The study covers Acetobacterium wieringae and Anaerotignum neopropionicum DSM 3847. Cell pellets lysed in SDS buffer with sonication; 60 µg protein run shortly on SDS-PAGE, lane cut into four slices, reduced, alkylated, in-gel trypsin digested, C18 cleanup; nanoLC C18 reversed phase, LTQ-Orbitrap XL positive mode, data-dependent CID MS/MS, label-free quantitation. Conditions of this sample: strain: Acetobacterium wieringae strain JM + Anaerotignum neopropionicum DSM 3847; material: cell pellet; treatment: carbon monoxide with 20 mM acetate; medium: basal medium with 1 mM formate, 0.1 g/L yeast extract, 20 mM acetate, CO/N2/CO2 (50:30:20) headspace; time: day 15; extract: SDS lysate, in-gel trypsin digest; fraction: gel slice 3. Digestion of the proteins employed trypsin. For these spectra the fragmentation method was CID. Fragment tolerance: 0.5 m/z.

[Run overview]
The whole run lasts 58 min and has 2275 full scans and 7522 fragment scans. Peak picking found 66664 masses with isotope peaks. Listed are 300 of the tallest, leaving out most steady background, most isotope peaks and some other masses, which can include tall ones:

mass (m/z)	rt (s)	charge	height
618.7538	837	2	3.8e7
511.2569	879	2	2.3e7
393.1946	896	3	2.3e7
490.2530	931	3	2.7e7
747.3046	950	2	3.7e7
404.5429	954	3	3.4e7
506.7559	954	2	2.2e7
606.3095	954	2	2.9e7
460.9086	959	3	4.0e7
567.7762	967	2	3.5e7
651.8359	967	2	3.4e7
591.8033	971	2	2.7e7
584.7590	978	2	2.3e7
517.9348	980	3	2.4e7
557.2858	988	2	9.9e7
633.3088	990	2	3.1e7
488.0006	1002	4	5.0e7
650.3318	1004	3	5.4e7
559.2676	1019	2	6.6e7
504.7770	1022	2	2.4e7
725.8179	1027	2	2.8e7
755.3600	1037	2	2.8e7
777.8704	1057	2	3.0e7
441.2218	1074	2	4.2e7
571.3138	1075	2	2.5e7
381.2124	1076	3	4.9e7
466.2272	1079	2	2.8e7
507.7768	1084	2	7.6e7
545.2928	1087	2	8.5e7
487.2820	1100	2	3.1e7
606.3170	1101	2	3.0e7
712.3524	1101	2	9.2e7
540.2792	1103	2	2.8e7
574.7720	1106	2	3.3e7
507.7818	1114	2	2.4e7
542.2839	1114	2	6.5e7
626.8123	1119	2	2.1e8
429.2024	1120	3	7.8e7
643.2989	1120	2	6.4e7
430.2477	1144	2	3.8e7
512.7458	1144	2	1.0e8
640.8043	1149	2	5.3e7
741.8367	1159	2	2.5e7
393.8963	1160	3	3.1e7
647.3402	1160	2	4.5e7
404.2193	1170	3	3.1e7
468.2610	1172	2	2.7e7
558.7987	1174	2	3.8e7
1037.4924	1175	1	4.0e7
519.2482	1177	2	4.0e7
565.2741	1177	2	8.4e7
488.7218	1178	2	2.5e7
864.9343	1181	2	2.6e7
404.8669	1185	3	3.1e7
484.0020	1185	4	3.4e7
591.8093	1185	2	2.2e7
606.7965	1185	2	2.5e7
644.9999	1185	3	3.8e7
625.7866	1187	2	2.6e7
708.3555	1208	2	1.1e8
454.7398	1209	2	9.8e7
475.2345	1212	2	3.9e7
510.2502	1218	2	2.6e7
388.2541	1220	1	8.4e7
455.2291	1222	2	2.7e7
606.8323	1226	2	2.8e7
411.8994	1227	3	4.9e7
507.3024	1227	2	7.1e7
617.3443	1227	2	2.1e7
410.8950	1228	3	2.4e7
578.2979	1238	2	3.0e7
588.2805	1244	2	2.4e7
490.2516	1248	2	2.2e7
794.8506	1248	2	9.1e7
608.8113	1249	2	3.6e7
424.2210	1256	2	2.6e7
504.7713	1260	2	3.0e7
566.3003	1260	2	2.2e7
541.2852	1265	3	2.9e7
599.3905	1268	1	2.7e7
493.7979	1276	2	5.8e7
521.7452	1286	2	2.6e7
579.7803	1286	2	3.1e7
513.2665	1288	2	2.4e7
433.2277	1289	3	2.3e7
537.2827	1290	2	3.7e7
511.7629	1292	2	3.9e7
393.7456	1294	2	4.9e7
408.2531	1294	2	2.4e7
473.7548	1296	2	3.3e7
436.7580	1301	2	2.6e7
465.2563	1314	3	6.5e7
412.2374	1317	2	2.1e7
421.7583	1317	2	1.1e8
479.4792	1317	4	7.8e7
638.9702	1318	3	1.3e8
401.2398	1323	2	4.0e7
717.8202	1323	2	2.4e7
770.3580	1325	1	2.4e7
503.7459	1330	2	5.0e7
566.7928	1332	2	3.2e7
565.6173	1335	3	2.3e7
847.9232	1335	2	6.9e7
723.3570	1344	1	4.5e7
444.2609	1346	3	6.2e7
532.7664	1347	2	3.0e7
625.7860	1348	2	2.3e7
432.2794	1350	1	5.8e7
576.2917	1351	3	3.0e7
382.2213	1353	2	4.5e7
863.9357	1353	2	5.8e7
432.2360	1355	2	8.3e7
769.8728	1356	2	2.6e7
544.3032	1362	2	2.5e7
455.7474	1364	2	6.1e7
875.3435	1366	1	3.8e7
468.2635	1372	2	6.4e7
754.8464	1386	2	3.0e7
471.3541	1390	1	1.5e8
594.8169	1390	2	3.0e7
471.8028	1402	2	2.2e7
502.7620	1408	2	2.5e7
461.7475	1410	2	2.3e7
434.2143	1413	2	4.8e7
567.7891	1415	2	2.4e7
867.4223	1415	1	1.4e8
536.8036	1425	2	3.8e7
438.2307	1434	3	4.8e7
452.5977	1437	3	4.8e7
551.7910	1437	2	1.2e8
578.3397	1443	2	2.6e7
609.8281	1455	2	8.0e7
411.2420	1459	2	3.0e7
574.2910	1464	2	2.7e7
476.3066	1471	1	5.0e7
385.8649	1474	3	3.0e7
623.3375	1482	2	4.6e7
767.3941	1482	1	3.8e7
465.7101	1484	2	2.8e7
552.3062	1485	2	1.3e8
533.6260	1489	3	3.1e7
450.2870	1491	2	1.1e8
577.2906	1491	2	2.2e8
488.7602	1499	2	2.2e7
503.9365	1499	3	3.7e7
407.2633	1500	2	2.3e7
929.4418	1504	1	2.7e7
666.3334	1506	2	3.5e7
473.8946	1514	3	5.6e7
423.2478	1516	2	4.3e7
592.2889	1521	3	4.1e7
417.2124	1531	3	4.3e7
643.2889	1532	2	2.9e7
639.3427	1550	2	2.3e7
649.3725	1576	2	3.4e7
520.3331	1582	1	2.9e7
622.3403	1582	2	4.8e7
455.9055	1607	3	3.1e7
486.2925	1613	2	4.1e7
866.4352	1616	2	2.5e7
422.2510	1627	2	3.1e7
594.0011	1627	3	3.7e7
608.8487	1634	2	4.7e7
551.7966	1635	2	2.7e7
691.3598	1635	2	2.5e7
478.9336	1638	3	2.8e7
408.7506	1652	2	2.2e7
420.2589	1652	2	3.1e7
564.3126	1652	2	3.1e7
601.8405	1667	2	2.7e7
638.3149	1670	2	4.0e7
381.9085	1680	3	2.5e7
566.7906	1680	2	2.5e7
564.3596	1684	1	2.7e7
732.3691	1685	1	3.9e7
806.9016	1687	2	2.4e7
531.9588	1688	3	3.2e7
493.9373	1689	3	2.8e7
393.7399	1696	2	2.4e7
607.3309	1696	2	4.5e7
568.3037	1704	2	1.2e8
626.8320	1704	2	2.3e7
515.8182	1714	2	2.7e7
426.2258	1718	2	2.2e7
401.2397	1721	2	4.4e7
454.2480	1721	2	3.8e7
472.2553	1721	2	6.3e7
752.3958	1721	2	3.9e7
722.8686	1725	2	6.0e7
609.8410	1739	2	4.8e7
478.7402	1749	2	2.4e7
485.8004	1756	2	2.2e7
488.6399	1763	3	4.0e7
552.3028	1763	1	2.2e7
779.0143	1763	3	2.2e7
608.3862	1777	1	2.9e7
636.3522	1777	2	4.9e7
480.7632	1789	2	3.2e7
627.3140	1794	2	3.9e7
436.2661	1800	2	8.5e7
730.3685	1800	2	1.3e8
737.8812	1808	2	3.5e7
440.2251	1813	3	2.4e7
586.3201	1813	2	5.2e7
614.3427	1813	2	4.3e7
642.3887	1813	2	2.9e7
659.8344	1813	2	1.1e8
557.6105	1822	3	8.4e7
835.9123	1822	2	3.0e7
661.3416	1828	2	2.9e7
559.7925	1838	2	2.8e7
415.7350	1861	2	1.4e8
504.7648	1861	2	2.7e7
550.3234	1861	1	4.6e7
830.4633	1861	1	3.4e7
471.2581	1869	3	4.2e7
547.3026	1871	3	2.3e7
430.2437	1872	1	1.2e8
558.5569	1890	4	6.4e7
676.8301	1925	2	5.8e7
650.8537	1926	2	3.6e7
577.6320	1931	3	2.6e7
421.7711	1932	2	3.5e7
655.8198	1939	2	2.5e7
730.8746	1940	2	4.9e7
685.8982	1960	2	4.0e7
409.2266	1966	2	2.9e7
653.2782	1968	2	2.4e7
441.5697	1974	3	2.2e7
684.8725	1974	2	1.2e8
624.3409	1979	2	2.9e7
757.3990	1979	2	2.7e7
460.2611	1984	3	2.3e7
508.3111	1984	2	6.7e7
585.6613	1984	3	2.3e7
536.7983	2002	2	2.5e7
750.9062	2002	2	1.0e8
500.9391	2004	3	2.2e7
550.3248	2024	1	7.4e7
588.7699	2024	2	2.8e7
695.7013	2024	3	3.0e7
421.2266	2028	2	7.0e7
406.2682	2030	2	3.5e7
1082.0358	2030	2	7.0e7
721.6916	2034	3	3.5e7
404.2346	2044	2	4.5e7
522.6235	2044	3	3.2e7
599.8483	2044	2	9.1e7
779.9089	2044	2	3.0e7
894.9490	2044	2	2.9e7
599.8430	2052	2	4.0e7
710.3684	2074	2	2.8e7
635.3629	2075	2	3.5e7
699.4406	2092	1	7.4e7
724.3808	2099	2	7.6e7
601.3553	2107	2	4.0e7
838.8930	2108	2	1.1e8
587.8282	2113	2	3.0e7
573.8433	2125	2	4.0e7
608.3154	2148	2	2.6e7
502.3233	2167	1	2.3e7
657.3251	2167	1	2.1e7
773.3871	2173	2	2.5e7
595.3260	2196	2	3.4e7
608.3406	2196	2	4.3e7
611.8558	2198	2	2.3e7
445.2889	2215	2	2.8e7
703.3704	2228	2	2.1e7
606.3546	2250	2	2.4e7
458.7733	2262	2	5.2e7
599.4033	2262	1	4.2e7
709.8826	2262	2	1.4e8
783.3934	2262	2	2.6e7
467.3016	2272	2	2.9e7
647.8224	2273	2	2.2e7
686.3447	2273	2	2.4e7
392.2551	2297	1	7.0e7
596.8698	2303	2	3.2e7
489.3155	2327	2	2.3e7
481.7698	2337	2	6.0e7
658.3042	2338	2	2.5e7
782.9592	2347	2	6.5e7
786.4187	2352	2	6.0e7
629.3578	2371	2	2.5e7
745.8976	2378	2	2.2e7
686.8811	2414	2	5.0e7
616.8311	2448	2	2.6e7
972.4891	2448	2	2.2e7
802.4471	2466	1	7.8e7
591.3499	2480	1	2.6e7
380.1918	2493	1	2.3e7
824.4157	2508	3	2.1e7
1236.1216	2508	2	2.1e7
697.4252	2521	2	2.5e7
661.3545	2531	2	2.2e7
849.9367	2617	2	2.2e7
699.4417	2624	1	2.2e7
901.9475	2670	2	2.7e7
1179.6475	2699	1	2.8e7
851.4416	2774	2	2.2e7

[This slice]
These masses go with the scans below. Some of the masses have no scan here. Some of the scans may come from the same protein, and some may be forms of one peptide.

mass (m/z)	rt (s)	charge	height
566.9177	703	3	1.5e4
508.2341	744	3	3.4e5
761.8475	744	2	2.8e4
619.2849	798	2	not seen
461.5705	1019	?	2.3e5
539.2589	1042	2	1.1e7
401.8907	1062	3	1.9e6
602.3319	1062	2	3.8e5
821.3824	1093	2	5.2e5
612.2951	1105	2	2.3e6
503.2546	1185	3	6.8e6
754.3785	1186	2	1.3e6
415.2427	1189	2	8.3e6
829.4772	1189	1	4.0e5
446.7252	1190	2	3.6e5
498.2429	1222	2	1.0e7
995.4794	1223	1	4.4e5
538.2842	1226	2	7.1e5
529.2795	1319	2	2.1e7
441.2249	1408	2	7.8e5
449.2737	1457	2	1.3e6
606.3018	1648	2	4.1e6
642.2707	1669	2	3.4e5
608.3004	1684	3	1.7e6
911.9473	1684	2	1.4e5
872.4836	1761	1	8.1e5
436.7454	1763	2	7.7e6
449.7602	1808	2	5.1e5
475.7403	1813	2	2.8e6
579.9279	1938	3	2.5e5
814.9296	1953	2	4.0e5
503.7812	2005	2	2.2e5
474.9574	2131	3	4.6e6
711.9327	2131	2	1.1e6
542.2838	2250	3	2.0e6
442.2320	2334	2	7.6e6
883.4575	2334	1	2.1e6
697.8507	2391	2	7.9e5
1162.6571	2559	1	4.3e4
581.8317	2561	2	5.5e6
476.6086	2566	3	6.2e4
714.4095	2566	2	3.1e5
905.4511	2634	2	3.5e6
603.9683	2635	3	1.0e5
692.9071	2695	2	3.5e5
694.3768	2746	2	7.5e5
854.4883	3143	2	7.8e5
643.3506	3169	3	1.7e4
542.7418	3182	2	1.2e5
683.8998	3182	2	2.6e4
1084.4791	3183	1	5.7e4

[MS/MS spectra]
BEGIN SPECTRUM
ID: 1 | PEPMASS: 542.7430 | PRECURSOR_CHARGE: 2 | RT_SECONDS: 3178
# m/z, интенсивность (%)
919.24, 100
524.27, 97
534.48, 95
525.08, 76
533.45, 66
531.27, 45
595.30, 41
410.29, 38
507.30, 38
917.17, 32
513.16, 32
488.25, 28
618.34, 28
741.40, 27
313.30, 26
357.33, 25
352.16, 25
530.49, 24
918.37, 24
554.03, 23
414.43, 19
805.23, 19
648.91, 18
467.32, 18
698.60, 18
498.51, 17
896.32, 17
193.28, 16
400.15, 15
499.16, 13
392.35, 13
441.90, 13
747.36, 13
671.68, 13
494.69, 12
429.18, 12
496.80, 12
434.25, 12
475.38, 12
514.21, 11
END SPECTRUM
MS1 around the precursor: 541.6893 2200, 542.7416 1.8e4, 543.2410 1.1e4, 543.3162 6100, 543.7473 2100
Marked peaks:
313.30 b3-H2O
352.16 y2
400.15 b4-H2O
467.32 y3
513.16 b5-H2O
514.21 b5-H2O M+1
531.27 b5
533.45 prec-H2O++
554.03 y4
618.34 b6
896.32 y7-H2O
919.24 b8
Top candidate: GIC[+57.0215]SLSDWF 0.98

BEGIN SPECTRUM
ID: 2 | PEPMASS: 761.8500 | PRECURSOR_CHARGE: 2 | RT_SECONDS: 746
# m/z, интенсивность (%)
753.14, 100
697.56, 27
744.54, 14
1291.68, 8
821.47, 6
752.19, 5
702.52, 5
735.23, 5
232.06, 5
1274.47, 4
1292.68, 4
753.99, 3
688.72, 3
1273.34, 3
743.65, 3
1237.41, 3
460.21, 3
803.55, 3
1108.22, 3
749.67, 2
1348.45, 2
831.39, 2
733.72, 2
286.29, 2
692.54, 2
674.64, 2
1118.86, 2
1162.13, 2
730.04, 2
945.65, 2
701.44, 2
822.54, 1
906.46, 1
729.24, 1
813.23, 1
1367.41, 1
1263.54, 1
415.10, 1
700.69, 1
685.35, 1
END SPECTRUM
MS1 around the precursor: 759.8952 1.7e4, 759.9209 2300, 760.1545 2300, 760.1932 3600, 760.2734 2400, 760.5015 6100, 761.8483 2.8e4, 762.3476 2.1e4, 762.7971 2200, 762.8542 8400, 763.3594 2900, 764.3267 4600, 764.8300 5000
Marked peaks:
232.06 y2
460.21 y4
697.56 y11++
702.52 y6
753.14 prec-H2O++
821.47 b6
822.54 b6 M+1
831.39 y7
1237.41 y10
1273.34 b10-H2O
1274.47 b10-NH3
1291.68 b10
1292.68 b10 M+1
1348.45 b11
Top candidate: EREYNENQVEGR 0.99

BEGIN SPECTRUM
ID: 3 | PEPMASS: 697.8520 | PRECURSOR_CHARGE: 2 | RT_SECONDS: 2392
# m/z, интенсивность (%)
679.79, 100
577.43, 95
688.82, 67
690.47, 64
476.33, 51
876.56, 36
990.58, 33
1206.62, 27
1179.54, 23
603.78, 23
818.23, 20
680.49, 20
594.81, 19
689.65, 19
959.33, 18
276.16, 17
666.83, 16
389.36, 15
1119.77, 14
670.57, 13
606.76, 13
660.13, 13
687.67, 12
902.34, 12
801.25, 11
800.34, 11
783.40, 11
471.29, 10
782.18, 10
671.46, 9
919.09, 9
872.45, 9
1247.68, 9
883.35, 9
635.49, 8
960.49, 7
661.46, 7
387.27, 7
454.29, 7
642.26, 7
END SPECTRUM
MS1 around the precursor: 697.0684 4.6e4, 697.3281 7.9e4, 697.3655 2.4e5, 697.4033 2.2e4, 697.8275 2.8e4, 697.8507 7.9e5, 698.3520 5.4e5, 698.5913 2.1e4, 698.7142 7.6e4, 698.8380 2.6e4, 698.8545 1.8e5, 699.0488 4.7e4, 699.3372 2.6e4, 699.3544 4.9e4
Marked peaks:
276.16 b3 or y2
387.27 b4-H2O
389.36 y3
476.33 y4
577.43 y5
594.81 y10-H2O++
603.78 y10++
688.82 prec-H2O++
690.47 y6
800.34 b7-H2O
876.56 y7
902.34 b8-NH3
990.58 y8
1119.77 y9 or b10
1206.62 y10
Top candidate: STSENWITSLTR 0.99

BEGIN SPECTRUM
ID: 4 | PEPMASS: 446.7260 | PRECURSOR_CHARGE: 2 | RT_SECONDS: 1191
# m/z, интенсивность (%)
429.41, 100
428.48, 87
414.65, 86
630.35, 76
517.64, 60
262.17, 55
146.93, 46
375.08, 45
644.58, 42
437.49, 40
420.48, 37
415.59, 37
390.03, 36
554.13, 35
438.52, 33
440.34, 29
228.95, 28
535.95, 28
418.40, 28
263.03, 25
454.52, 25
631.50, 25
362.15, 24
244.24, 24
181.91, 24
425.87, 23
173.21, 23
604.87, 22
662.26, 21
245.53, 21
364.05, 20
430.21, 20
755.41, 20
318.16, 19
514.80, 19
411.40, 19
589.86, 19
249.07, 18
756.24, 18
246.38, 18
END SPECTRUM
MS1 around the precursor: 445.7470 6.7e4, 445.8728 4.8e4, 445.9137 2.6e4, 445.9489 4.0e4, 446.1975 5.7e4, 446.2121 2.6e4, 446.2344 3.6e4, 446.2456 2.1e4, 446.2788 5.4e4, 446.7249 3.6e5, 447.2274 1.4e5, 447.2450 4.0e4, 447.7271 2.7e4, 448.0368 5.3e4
Marked peaks: nothing assigned
Top candidate: unassigned

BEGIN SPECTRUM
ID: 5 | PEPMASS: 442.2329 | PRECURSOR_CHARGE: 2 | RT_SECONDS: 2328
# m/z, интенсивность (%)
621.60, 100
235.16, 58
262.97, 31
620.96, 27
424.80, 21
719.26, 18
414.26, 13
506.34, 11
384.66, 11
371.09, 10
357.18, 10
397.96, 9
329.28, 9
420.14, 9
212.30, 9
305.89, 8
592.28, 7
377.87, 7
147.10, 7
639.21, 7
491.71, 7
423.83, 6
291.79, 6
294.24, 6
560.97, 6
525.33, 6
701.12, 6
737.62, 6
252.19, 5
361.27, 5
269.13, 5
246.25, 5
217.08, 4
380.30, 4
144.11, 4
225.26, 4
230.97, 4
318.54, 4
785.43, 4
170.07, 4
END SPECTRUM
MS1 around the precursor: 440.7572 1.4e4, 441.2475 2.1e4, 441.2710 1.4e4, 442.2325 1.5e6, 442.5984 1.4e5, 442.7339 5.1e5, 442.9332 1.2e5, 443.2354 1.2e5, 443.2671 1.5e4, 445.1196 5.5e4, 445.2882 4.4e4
Marked peaks:
147.10 y1
235.16 a2
246.25 y2
262.97 b2
377.87 b3
384.66 y6++
506.34 y4
525.33 b4
621.60 y5
719.26 b6-H2O
Top candidate: DFDFIVK 0.99

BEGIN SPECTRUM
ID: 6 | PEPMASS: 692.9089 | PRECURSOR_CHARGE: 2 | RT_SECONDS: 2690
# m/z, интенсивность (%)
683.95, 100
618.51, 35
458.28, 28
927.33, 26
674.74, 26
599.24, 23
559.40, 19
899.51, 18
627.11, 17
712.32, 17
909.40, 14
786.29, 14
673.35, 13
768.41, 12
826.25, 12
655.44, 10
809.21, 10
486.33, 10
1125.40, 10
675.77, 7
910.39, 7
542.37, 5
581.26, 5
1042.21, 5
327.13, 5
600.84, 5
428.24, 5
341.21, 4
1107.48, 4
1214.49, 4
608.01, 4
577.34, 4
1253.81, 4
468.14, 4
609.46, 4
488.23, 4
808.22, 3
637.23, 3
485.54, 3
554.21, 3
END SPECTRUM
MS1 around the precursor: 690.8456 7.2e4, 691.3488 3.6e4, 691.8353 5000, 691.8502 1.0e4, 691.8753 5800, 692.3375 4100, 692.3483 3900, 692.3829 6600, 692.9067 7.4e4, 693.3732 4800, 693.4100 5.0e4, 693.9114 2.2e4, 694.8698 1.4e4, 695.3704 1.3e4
Marked peaks:
458.28 a4
468.14 b4-H2O
486.33 b4
581.26 b5-H2O
599.24 b5
655.44 y6-H2O
673.35 y6
683.95 prec-H2O++
712.32 b6
768.41 y7-H2O
786.29 y7
899.51 y8
1107.48 b10-H2O
1125.40 b10
Top candidate: YAHNILAIQTLK 0.45; else other 0.55

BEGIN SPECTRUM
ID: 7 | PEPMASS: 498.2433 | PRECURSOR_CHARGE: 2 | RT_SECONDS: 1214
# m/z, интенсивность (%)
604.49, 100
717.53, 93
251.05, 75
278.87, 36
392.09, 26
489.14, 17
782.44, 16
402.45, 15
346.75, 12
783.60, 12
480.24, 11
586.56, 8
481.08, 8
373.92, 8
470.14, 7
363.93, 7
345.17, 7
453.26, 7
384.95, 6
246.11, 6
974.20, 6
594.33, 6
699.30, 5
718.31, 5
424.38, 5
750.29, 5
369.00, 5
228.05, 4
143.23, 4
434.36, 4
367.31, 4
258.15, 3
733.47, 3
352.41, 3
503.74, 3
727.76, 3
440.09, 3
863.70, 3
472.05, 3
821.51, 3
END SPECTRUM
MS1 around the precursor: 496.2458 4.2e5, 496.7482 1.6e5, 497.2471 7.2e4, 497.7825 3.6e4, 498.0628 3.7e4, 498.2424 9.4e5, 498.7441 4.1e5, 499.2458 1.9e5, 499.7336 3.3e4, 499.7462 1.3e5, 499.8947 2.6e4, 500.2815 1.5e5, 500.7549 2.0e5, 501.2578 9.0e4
Marked peaks:
228.05 y2-H2O
246.11 y2
251.05 a2
278.87 b2
345.17 y3
392.09 b3
402.45 y4
594.33 b5
604.49 y6
699.30 y7-H2O
717.53 y7
750.29 b7
821.51 b8
Top candidate: DYIDSGVAR 0.99

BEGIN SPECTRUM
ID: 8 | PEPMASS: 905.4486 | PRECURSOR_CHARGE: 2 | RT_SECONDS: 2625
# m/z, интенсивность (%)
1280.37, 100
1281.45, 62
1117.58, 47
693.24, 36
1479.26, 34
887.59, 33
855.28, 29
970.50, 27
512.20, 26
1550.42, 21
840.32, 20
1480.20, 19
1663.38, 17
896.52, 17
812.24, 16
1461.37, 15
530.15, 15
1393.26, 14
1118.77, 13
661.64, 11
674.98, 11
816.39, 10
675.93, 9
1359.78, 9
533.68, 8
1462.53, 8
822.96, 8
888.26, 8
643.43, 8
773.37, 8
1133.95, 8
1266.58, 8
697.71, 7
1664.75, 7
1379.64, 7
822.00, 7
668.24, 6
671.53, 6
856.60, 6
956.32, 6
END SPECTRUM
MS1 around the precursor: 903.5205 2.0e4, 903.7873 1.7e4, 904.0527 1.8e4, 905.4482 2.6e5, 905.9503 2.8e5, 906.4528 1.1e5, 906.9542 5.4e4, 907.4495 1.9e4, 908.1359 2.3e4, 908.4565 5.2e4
Marked peaks:
512.20 b5-H2O
530.15 b5
674.98 b6-H2O
693.24 b6
697.71 y12++
812.24 a7 or y14++
822.00 b7-H2O
840.32 b7
855.28 y8
896.52 prec-H2O++
970.50 y9
1117.58 y10
1118.77 y10 M+1
1280.37 y11
1281.45 y11 M+1
1393.26 y12
1461.37 b13-H2O
1479.26 b13
1480.20 b13 M+1
1550.42 b14
1663.38 b15
Top candidate: DAETIYFDNPVDVALK 0.99

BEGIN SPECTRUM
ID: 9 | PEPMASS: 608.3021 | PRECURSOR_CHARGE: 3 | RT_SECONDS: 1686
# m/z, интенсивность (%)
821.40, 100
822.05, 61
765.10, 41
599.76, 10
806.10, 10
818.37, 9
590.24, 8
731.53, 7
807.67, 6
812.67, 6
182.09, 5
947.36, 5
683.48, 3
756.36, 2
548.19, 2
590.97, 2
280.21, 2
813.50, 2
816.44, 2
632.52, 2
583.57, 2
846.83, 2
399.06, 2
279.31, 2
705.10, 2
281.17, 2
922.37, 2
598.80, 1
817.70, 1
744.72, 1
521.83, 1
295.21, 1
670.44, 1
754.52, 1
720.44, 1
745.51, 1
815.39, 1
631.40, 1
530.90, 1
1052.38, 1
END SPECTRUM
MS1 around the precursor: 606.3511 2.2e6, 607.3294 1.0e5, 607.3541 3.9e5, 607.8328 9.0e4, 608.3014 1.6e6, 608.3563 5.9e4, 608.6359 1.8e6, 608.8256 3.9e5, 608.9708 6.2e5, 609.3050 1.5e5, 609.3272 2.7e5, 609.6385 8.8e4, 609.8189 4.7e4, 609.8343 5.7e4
Marked peaks:
182.09 y1
548.19 b14+++
590.24 b10++
683.48 b12++
765.10 b13++
806.10 y13++
812.67 b14-H2O++
821.40 b14++
Top candidate: LVEDHITNKEDAYIY 0.90

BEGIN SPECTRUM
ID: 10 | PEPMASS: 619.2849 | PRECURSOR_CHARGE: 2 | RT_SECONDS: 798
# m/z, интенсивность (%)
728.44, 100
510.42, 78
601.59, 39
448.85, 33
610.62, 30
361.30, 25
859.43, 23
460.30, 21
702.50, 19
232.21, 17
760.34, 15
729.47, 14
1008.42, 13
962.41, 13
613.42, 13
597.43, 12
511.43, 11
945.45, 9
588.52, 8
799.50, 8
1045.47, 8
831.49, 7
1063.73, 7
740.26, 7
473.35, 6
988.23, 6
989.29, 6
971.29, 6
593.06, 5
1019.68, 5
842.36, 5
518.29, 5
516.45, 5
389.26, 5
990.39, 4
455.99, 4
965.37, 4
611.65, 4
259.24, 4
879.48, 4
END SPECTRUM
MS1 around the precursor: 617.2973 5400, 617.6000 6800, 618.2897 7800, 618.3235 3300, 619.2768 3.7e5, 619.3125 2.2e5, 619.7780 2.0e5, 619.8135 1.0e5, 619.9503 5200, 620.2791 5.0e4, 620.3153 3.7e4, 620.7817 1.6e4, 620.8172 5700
Against scan 2, the neutral mass is about 285.13 Da lighter. Shared peaks include scan 2's y2, y4, y6 and y7.
Marked peaks:
232.21 y2
361.30 y3
389.26 b3-H2O
460.30 y4
473.35 y8++
518.29 b4-H2O
588.52 y5
610.62 prec-H2O++
702.50 y6
760.34 b6-H2O
831.49 y7
859.43 b7-H2O
945.45 y8
1045.47 b9-H2O
Top candidate: EYNENQVEGR 0.90

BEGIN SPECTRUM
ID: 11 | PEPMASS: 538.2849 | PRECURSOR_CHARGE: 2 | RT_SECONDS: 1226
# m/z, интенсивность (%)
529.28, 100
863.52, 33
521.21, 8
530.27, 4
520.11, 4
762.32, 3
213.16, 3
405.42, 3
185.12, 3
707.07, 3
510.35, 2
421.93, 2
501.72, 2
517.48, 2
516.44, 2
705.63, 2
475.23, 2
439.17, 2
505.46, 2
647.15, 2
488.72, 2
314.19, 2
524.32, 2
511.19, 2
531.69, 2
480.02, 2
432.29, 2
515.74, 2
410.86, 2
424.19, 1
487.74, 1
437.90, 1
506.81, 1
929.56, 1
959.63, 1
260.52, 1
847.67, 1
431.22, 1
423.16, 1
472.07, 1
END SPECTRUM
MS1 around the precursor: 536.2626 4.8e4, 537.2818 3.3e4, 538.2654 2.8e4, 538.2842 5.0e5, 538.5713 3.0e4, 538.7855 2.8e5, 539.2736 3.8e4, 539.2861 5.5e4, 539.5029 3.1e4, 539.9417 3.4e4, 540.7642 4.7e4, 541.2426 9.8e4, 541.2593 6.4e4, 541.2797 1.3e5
Marked peaks:
185.12 a2
213.16 b2
405.42 y4
529.28 prec-H2O++
762.32 y7
863.52 y8
Top candidate: VLTDLENSGK 0.99

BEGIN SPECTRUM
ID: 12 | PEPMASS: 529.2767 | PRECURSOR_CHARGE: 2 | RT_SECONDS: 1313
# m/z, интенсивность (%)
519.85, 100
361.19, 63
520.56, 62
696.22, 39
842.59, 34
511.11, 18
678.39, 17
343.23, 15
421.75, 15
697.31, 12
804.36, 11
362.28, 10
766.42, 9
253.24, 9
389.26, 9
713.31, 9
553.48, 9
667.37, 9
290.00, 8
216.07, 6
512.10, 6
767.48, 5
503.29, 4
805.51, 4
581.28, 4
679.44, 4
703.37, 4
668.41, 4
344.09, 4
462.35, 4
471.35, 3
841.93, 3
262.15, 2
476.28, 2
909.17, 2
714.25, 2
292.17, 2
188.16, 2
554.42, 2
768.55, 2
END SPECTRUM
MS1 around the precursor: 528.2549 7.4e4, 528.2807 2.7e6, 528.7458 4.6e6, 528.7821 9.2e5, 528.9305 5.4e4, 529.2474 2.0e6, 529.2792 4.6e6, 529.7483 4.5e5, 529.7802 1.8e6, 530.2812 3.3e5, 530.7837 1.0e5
Marked peaks: nothing assigned
Top candidate: not identified

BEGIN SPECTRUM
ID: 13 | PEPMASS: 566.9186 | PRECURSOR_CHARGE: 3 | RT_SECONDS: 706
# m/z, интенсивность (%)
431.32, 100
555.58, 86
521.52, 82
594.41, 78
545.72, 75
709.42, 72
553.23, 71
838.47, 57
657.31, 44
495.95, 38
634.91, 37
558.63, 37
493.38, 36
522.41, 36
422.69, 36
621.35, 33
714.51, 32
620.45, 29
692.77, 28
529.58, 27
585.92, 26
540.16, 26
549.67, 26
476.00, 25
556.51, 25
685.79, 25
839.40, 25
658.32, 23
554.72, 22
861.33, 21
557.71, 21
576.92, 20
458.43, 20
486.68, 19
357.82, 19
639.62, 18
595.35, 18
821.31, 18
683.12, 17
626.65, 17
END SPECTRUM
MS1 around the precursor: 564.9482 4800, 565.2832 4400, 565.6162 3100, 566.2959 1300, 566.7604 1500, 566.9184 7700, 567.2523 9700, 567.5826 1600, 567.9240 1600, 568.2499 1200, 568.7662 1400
Marked peaks:
357.82 b7++
431.32 y4
458.43 b4
493.38 y8++
495.95 b9++
553.23 b10++
585.92 y10++
594.41 y5
595.35 y5 M+1
621.35 y11++
634.91 b11++
657.31 b6
658.32 b6 M+1
685.79 y12++
709.42 y6
714.51 b7
838.47 y7
839.40 y7 M+1
861.33 b8
Top candidate: KAEEAQGM[+15.9949]EDYNAAR 0.99

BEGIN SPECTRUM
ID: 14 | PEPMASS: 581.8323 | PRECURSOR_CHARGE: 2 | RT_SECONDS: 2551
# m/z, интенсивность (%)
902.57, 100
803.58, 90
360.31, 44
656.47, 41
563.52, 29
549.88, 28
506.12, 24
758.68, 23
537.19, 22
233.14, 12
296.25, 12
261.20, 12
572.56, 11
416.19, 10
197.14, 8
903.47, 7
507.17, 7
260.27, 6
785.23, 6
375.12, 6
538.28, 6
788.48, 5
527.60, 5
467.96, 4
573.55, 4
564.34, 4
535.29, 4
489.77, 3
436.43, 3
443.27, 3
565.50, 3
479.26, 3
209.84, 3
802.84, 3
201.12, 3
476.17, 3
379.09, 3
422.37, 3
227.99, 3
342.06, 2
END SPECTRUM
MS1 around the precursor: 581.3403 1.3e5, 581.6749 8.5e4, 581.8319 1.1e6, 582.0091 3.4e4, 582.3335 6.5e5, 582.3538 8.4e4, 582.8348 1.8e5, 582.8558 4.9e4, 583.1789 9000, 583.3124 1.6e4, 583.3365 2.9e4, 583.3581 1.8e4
Marked peaks:
233.14 a2
260.27 y2
261.20 b2
360.31 b3
479.26 a4
656.47 y6
788.48 b7
803.58 y7
902.57 y8
903.47 b8
Top candidate: M[+15.9949]IVFPAIDLK 0.99

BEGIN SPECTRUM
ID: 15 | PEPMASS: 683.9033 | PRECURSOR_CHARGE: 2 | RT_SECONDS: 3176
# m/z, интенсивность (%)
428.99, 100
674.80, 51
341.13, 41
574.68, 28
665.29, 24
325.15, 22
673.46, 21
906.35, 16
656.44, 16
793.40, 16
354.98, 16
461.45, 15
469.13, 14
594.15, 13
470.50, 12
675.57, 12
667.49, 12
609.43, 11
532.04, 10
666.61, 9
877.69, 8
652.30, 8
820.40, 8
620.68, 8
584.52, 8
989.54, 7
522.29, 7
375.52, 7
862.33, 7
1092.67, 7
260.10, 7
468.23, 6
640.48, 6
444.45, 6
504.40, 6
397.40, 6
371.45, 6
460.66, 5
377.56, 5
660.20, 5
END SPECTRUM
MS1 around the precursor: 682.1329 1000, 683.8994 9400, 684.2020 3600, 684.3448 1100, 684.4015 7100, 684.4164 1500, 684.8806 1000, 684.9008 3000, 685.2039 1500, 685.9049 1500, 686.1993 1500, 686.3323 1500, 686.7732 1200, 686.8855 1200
Marked peaks:
444.45 y4-NH3
461.45 y4
522.29 y9++
574.68 y5
656.44 y6-NH3
673.46 y6
674.80 prec-H2O++
793.40 b7
906.35 b8
Top candidate: [-17.0265]-QVIEQIVINTVK 0.90

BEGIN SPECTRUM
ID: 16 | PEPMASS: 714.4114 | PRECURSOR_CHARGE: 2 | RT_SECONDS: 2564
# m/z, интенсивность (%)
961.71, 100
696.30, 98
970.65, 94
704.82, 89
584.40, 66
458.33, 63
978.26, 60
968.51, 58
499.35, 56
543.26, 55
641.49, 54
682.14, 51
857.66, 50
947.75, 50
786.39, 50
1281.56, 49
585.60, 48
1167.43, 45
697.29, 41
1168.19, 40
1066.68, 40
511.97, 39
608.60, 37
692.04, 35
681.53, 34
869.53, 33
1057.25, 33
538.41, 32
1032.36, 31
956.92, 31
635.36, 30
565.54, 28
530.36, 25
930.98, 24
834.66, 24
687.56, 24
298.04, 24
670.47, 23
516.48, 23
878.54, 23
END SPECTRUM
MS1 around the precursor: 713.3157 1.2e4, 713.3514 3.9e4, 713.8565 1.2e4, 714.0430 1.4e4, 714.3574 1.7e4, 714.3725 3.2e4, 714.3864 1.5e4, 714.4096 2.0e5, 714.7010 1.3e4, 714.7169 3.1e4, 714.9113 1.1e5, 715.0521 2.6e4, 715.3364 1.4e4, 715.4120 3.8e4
Marked peaks:
458.33 b5
635.36 y12++
786.39 y7
857.66 y8
869.53 b9
968.51 b10
970.65 y9
1281.56 b13
Top candidate: ASDLAIANIVVDVK 0.99

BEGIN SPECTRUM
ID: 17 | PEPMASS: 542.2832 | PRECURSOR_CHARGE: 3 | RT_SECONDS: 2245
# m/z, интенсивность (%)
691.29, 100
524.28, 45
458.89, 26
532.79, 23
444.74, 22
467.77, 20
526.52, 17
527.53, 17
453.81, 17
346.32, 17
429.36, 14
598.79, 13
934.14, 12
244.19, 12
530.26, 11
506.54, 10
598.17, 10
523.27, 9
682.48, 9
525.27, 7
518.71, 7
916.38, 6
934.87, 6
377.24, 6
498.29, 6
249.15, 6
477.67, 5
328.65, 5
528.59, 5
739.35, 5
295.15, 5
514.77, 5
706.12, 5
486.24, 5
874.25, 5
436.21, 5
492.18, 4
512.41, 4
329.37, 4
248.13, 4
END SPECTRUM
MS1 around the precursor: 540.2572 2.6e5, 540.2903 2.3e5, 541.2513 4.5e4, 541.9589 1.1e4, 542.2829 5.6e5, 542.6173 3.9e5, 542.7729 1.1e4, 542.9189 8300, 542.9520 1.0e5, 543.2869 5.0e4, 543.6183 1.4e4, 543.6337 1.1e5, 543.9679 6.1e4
Marked peaks:
244.19 y2
429.36 y4
458.89 b9-H2O++ or y9-H2O++
467.77 y9++ or b9++
524.28 y10++
598.79 b11++
682.48 b13-H2O++
Top candidate: LHLVDLDGAFDGQPK 0.65; else other 0.35

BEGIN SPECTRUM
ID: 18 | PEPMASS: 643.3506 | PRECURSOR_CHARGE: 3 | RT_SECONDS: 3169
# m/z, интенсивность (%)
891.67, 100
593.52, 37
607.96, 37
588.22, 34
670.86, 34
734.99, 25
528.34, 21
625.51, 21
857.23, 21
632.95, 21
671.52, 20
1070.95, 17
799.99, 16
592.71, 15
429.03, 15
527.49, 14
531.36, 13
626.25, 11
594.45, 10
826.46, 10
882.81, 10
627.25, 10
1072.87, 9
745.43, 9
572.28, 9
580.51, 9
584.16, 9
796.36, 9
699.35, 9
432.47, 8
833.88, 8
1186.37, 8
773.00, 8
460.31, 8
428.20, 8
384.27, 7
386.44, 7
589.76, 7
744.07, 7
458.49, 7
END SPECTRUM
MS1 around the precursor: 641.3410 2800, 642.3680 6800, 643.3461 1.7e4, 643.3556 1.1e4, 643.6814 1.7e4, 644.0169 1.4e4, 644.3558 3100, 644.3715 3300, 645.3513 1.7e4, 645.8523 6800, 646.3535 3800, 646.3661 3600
Marked peaks:
384.27 b4
428.20 b8++
429.03 y9++
460.31 y4
528.34 y11-H2O++
531.36 y5
588.22 y6
592.71 b11++
670.86 b13++
699.35 b14++
734.99 b15++
773.00 y15++
857.23 y9
891.67 b18++
1186.37 y12
Top candidate: QAAITQEISEIVGGAEALK 0.90

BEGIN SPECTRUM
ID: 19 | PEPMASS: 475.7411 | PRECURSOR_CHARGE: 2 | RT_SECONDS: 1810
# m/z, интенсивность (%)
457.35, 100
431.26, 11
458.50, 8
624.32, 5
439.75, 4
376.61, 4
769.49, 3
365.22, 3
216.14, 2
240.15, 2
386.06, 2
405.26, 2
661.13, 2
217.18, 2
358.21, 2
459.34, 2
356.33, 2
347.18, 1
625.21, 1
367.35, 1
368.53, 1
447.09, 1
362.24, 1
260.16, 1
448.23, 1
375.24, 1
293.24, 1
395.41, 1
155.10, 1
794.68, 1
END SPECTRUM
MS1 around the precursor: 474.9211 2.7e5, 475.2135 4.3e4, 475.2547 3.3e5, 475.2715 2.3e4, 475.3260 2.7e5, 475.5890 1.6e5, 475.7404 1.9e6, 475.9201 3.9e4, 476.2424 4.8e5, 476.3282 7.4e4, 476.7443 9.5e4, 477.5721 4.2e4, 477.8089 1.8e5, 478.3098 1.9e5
Marked peaks: nothing assigned
Top candidate: no confident match

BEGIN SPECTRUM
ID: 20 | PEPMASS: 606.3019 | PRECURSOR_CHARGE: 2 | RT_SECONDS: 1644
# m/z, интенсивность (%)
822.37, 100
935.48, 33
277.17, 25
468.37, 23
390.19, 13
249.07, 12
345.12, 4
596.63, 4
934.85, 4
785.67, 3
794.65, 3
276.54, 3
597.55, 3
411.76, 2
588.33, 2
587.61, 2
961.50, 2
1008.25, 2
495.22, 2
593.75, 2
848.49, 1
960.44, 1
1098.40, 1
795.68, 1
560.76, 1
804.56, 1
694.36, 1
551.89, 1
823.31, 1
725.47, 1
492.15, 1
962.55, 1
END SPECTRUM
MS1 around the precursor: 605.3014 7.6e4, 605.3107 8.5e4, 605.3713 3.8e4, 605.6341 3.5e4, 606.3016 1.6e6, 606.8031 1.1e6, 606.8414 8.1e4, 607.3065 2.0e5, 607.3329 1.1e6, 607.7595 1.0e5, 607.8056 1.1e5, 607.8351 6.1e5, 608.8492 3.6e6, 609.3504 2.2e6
Marked peaks:
249.07 a2
277.17 b2
390.19 b3
411.76 y7++
468.37 y8++
495.22 y4
822.37 y7
823.31 y7 M+1
935.48 y8
Top candidate: IYLPDDYQGK 0.99

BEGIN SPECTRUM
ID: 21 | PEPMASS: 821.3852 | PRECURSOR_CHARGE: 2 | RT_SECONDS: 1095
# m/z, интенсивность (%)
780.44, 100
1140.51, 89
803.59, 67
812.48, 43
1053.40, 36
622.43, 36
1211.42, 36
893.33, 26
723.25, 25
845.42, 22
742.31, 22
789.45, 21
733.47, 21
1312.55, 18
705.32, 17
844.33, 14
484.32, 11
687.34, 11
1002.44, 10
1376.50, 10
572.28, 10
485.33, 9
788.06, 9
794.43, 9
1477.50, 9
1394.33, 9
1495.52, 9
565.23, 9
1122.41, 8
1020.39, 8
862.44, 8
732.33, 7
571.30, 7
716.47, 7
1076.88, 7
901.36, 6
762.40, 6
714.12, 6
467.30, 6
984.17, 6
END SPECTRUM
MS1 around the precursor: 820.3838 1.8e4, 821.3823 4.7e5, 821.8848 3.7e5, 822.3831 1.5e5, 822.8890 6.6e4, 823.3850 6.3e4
Marked peaks:
484.32 b6-H2O
565.23 y5
571.30 b7-H2O
572.28 b7-NH3
622.43 y6
705.32 y7-H2O
714.12 y14++
723.25 y7
732.33 b8-NH3
733.47 y15-H2O++
742.31 y15++
762.40 y8-H2O
780.44 y8
812.48 prec-H2O++
844.33 b9-H2O
862.44 b9
893.33 y9
901.36 b10-H2O
1002.44 b11-H2O
1020.39 b11
1053.40 y10
1122.41 y11-H2O
1140.51 y11
1211.42 y12
1312.55 y13
1376.50 b15-H2O
1394.33 b15
1477.50 b16-H2O
1495.52 b16
Top candidate: SAGNTASC[+57.0215]LGTGGM[+15.9949]ITK 0.99

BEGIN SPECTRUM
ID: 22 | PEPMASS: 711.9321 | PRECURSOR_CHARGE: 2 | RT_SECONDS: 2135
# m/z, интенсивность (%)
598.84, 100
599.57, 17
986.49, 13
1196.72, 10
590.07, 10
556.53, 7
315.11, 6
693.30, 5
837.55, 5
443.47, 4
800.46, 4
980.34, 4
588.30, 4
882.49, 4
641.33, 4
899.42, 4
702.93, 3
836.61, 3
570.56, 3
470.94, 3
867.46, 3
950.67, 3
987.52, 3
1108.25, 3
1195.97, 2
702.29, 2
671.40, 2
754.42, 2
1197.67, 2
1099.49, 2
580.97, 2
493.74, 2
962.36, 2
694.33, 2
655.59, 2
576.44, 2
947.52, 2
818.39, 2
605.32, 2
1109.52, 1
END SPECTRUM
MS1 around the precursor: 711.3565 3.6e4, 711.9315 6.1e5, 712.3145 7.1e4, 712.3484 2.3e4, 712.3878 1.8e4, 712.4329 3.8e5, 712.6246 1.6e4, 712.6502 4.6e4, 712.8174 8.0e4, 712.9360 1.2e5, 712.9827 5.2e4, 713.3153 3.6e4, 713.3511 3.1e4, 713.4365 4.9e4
Marked peaks:
315.11 y3
443.47 y4
493.74 y9++
556.53 y5
590.07 y11-H2O++
598.84 y11++
605.32 b6-H2O
671.40 y6
702.93 prec-H2O++
800.46 y7
867.46 b8
882.49 y8-NH3
899.42 y8
980.34 b9
986.49 y9
987.52 y9 M+1
1099.49 y10
1196.72 y11
1197.67 y11 M+1
Top candidate: LLPLSVEDLKPAK 0.99

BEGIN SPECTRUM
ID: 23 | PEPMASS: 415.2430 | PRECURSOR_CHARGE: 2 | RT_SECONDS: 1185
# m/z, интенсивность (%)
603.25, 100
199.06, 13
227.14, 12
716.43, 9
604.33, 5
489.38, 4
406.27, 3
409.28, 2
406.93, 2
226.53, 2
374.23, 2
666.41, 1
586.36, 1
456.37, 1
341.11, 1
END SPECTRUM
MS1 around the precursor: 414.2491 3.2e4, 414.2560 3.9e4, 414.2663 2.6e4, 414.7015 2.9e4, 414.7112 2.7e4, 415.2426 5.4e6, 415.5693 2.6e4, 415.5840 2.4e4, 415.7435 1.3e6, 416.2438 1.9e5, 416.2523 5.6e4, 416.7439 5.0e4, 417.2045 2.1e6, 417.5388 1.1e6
Marked peaks:
199.06 a2
227.14 b2
374.23 y3
406.27 prec-H2O++
489.38 y4
603.25 y5
604.33 y5 M+1
716.43 y6
Top candidate: LLNDNLK 0.99

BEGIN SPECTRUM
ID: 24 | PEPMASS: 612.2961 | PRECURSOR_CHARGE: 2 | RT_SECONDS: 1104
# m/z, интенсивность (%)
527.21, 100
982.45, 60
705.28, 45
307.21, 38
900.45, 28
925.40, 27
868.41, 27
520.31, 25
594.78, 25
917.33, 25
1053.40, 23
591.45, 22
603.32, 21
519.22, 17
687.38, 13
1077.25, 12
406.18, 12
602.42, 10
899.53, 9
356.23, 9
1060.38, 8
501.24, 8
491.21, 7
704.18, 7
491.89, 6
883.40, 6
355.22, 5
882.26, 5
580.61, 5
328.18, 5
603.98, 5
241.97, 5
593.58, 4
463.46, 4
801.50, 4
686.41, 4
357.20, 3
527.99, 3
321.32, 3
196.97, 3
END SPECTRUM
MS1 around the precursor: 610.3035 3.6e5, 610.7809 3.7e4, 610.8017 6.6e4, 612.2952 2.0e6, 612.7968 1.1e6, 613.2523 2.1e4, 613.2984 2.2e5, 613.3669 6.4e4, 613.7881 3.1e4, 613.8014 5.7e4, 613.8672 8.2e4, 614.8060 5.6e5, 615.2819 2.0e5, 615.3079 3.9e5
Marked peaks:
241.97 b3
307.21 y2
328.18 a5
356.23 b5
406.18 y3
463.46 y8++
491.21 a6
491.89 y9++
501.24 b6-H2O
519.22 b6
520.31 y4
527.21 y10++
591.45 y5
603.32 prec-H2O++
686.41 b8-H2O
687.38 b8-NH3 or y6-H2O
704.18 b8
705.28 y6
801.50 b9-NH3
868.41 y7
899.53 b10-H2O
900.45 b10-NH3
917.33 b10
925.40 y8
982.45 y9
1053.40 y10
1060.38 b11-NH3
1077.25 b11
Top candidate: GLAGGYNANVC[+57.0215]K 0.99

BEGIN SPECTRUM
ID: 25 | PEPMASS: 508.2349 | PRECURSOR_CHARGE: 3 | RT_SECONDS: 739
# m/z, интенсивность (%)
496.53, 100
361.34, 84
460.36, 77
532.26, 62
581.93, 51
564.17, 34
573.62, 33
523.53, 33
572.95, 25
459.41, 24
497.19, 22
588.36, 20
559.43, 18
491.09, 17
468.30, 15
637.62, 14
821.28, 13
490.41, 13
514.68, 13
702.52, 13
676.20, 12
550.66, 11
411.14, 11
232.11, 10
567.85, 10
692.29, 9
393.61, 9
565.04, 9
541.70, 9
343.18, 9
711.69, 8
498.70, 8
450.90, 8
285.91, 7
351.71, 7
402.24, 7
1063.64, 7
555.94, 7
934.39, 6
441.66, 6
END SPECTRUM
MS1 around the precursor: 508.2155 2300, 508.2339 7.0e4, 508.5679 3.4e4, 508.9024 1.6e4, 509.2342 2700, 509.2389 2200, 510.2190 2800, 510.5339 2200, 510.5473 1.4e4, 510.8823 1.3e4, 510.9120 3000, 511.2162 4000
The same neutral mass as scan 2, at another charge and at about the same time. Recurring here: scan 2's b6, y2, y4 and y6.
Marked peaks:
232.11 y2
351.71 y6++
361.34 y3
402.24 b6-H2O++
411.14 b6++
459.41 b7-H2O++ or y11-H2O+++
460.36 y4
468.30 b7++
523.53 b8-H2O++
532.26 b8++
572.95 b9-H2O++
581.93 b9++
588.36 y5
637.62 b10-H2O++
692.29 b5
702.52 y6
821.28 b6
1063.64 b8
Top candidate: EREYNENQVEGR 0.99

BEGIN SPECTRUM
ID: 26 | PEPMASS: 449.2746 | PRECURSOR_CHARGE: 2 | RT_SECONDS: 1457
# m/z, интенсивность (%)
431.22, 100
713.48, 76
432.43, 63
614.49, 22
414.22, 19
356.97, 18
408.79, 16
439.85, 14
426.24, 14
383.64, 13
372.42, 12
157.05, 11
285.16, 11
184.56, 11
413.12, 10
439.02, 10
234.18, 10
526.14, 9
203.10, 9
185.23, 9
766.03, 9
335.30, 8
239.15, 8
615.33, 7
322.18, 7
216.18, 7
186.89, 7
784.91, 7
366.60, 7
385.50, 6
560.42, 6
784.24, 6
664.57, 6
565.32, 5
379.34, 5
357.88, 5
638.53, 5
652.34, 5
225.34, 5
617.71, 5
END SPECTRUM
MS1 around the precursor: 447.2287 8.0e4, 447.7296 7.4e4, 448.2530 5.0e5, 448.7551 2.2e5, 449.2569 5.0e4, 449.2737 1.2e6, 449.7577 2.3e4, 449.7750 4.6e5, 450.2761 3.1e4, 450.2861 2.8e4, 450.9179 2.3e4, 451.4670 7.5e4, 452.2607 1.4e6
Marked peaks:
157.05 a2
185.23 b2
372.42 y3
413.12 b4
526.14 b5
614.49 y5
615.33 y5 M+1
713.48 y6
Top candidate: IAVELPQK 0.80; else other 0.20

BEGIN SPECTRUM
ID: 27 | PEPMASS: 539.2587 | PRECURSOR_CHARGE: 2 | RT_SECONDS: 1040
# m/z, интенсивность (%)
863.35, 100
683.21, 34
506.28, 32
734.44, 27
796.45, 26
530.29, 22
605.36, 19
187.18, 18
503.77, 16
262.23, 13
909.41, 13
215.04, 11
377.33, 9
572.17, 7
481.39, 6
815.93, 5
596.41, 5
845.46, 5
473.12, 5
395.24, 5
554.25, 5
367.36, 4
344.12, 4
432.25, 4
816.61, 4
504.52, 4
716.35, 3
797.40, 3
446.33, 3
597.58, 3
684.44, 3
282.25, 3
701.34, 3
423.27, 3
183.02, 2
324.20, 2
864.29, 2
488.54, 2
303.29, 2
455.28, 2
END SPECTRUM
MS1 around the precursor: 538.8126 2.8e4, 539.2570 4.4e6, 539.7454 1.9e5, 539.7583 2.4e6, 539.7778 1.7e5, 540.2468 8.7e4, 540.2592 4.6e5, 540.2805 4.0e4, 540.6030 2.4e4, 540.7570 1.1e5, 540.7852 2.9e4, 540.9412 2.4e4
Marked peaks:
187.18 a2
215.04 b2
262.23 y2
344.12 b3
377.33 y3
432.25 y7++
455.28 b4-H2O
473.12 b4
506.28 y4
530.29 prec-H2O++
554.25 b5-H2O
572.17 b5
605.36 y5
683.21 b6-H2O
701.34 b6
716.35 y6-H2O
734.44 y6
845.46 y7-H2O
863.35 y7
864.29 y7 M+1
Top candidate: TLEEVEDSR 0.99

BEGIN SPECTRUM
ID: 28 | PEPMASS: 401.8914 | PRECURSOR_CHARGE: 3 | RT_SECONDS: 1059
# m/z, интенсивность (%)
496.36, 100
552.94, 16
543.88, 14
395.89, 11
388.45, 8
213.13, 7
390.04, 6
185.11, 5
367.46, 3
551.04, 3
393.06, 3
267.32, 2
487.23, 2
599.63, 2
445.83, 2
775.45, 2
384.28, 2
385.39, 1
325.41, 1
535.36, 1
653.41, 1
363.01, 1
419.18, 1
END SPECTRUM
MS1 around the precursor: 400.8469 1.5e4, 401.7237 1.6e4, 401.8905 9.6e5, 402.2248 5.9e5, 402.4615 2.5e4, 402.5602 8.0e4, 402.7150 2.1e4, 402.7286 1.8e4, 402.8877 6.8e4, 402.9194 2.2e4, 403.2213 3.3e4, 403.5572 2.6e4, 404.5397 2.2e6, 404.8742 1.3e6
Marked peaks:
185.11 a2
213.13 b2
267.32 y5++
388.45 y7++
393.06 b7++
395.89 prec-H2O+++
496.36 y9++
543.88 y10-H2O++
552.94 y10++
775.45 y7
Top candidate: VLTDLENSGKK 0.99

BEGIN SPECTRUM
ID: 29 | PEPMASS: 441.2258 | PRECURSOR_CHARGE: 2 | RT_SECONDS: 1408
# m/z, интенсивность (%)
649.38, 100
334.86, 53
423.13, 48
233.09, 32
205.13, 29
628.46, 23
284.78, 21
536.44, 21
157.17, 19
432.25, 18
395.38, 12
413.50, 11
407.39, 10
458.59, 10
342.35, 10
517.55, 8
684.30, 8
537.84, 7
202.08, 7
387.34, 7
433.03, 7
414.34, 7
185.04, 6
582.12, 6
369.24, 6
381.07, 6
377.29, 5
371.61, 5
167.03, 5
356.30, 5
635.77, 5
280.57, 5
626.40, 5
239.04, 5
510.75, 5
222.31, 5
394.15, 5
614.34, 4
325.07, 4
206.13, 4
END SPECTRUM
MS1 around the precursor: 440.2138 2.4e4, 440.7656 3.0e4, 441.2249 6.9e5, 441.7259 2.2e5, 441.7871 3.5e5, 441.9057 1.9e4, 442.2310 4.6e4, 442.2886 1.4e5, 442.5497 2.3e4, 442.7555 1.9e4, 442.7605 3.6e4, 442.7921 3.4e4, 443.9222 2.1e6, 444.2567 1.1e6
Marked peaks:
205.13 a2
233.09 b2
407.39 y3
432.25 prec-H2O++
536.44 y4
649.38 y5
Top candidate: TMLEYPK 0.30; else other 0.70

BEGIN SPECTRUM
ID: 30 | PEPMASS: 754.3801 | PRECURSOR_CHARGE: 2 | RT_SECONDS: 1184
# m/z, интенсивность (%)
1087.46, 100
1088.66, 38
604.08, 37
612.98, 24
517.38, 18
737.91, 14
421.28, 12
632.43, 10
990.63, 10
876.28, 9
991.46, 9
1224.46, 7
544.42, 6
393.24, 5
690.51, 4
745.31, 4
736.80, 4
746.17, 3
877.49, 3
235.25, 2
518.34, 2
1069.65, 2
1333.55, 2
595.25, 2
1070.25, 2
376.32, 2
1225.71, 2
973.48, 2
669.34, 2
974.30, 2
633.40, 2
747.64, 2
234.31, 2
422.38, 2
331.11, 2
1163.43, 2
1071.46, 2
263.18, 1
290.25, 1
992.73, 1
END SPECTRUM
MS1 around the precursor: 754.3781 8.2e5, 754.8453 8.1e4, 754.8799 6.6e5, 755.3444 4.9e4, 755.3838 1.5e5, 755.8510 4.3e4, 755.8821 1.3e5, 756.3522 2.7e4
Marked peaks:
393.24 a4
421.28 b4
422.38 b4 M+1
517.38 y5
544.42 y10++
604.08 y11-H2O++
612.98 y11++
632.43 y6 or b6
745.31 prec-H2O++
876.28 y8 or b8
990.63 y9
1069.65 y10-H2O
1087.46 y10
1088.66 y10 M+1
1224.46 y11
1333.55 b13
Top candidate: GLIHPNEDDTAAVR 0.99

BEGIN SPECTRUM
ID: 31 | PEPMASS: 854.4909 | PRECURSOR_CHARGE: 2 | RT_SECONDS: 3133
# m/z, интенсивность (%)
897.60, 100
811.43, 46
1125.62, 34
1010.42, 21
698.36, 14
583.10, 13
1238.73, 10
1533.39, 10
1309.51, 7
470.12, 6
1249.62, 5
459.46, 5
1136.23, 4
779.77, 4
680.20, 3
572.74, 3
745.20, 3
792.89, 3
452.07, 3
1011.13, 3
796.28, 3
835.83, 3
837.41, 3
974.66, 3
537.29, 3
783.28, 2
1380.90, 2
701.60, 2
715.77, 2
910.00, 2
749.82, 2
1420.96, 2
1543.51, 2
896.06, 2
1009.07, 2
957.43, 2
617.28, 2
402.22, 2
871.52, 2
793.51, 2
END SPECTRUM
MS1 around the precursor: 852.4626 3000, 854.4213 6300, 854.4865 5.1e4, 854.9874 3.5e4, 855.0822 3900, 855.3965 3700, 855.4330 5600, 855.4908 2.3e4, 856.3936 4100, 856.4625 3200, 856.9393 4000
Marked peaks:
402.22 y4
452.07 b5-H2O
459.46 y5
470.12 b5
583.10 b6
680.20 b7-H2O
698.36 b7
793.51 b8-H2O
811.43 b8
897.60 y9
1010.42 y10
1125.62 y11
1238.73 y12
1249.62 b12
1309.51 y13
1380.90 y14
1420.96 b15
Top candidate: DIVAALDIPVELGGGIR 0.99

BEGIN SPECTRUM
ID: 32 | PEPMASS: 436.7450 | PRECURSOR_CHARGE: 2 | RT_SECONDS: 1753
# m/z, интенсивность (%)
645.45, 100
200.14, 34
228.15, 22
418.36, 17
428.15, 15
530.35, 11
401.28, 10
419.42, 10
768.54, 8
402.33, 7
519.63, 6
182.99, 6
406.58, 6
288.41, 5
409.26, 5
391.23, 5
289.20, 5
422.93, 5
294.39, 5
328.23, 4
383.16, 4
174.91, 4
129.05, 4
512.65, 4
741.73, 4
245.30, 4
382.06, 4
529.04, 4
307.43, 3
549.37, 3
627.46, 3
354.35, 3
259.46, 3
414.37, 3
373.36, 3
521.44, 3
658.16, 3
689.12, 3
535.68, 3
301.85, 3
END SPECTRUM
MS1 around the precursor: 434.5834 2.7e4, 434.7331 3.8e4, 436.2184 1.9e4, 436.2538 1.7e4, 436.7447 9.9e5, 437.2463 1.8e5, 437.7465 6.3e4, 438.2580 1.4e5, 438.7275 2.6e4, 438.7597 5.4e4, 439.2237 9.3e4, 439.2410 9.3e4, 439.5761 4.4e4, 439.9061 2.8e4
Marked peaks:
200.14 a2
228.15 b2
288.41 y2
401.28 y3
530.35 y4
627.46 y5-H2O
645.45 y5
Top candidate: NIDEILR 0.98

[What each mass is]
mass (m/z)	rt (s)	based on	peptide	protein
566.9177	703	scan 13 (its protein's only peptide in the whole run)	KAEEAQGM[+15.9949]EDYNAAR	Uncharacterized protein (A0A136WEF2) (rests on one peptide)
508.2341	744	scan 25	EREYNENQVEGR	Putative TrmH family tRNA/rRNA methyltransferase (A0A136WD22)
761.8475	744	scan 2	EREYNENQVEGR	Putative TrmH family tRNA/rRNA methyltransferase (A0A136WD22)
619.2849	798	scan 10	EYNENQVEGR	Putative TrmH family tRNA/rRNA methyltransferase (A0A136WD22)
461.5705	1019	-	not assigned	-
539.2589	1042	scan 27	TLEEVEDSR	YicC family protein (A0A1F2PHA6)
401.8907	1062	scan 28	VLTDLENSGKK	proB
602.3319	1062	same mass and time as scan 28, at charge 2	VLTDLENSGKK	proB
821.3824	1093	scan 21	SAGNTASC[+57.0215]LGTGGM[+15.9949]ITK	proB
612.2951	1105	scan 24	GLAGGYNANVC[+57.0215]K	atpG
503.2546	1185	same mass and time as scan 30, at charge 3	GLIHPNEDDTAAVR	ahpC
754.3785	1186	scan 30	GLIHPNEDDTAAVR	ahpC
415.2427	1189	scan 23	LLNDNLK	hisA
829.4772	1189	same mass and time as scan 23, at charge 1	LLNDNLK	hisA
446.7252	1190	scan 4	not assigned	-
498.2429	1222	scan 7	DYIDSGVAR	hisA
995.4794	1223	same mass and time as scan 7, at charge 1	DYIDSGVAR	hisA
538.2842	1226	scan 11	VLTDLENSGK	proB
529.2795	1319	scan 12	not assigned	-
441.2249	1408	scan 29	TMLEYPK (only a guess)	ahpC, if the peptide is right
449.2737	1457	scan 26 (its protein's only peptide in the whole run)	IAVELPQK (uncertain)	nadA, if the peptide is right (rests on one peptide)
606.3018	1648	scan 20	IYLPDDYQGK	ahpC
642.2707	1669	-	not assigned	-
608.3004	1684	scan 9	LVEDHITNKEDAYIY	atpG
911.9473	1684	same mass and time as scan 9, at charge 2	LVEDHITNKEDAYIY	atpG
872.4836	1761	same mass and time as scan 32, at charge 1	NIDEILR	ahpC
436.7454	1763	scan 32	NIDEILR	ahpC
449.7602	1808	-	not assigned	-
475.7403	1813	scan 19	not assigned	-
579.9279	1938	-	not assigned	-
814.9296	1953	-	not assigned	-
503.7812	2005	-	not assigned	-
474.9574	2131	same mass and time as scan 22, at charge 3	LLPLSVEDLKPAK	atpG
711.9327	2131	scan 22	LLPLSVEDLKPAK	atpG
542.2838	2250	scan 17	LHLVDLDGAFDGQPK (uncertain)	hisA, if the peptide is right
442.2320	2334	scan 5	DFDFIVK	hisA
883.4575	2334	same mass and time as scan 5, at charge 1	DFDFIVK	hisA
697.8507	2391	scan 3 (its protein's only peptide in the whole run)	STSENWITSLTR	Uncharacterized protein (A0A136WH32) (rests on one peptide)
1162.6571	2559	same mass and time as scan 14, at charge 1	M[+15.9949]IVFPAIDLK	hisA
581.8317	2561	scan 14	M[+15.9949]IVFPAIDLK	hisA
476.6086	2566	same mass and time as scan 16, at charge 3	ASDLAIANIVVDVK	YicC family protein (A0A1F2PHA6)
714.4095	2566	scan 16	ASDLAIANIVVDVK	YicC family protein (A0A1F2PHA6)
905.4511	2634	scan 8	DAETIYFDNPVDVALK	hisA
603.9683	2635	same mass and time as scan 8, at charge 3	DAETIYFDNPVDVALK	hisA
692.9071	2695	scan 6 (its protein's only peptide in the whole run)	YAHNILAIQTLK (only a guess)	Large polyvalent protein-associated domain-containing protein (A0A136WGP1), if the peptide is right (rests on one peptide)
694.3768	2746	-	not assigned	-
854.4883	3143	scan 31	DIVAALDIPVELGGGIR	hisA
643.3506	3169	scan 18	QAAITQEISEIVGGAEALK	atpG
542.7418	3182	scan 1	GIC[+57.0215]SLSDWF	ahpC
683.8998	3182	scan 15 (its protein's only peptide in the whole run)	[-17.0265]-QVIEQIVINTVK	Phosphate propanoyltransferase (A0ABY6HJH6) (rests on one peptide)
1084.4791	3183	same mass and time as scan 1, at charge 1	GIC[+57.0215]SLSDWF	ahpC

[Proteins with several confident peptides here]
- Scans 1, 20, 30 and 32: 4 peptides of Peroxiredoxin (ahpC, A0A136WCW4, Anaerotignum neopropionicum). These scans cover residues 21-30, 109-122, 146-152 and 198-206 of its 215 residues. Scan 29 may belong here too.
- Scans 2, 10 and 25: 2 peptides of Putative TrmH family tRNA/rRNA methyltransferase (CLNEO_21080, A0A136WD22, Anaerotignum neopropionicum). These scans cover residues 5-16 of its 254 residues.
- Scans 5, 7, 8, 14, 23 and 31: 6 peptides of 1-(5-phosphoribosyl)-5-[(5-phosphoribosylamino)methylideneamino] imidazole-4-carboxamide isomerase (hisA, A0A5D0WX05, Acetobacterium wieringae). These scans cover residues 1-10, 23-38, 68-84, 91-99, 109-115 and 184-190 of its 240 residues. Scan 17 may belong here too.
- Scans 9, 18, 22 and 24: 4 peptides of ATP synthase gamma chain (atpG, A0A1F2PFK0, Acetobacterium wieringae). These scans cover residues 87-113, 185-197 and 278-296 of its 296 residues.
- Scans 11, 21 and 28: 3 peptides of Glutamate 5-kinase (proB, A0A5D0WTU6, Acetobacterium wieringae). These scans cover residues 40-50 and 210-226 of its 270 residues.
- Scans 16 and 27: 2 peptides of YicC family protein (ACWI_19060, A0A1F2PHA6, Acetobacterium wieringae). These scans cover residues 140-148 and 265-278 of its 292 residues.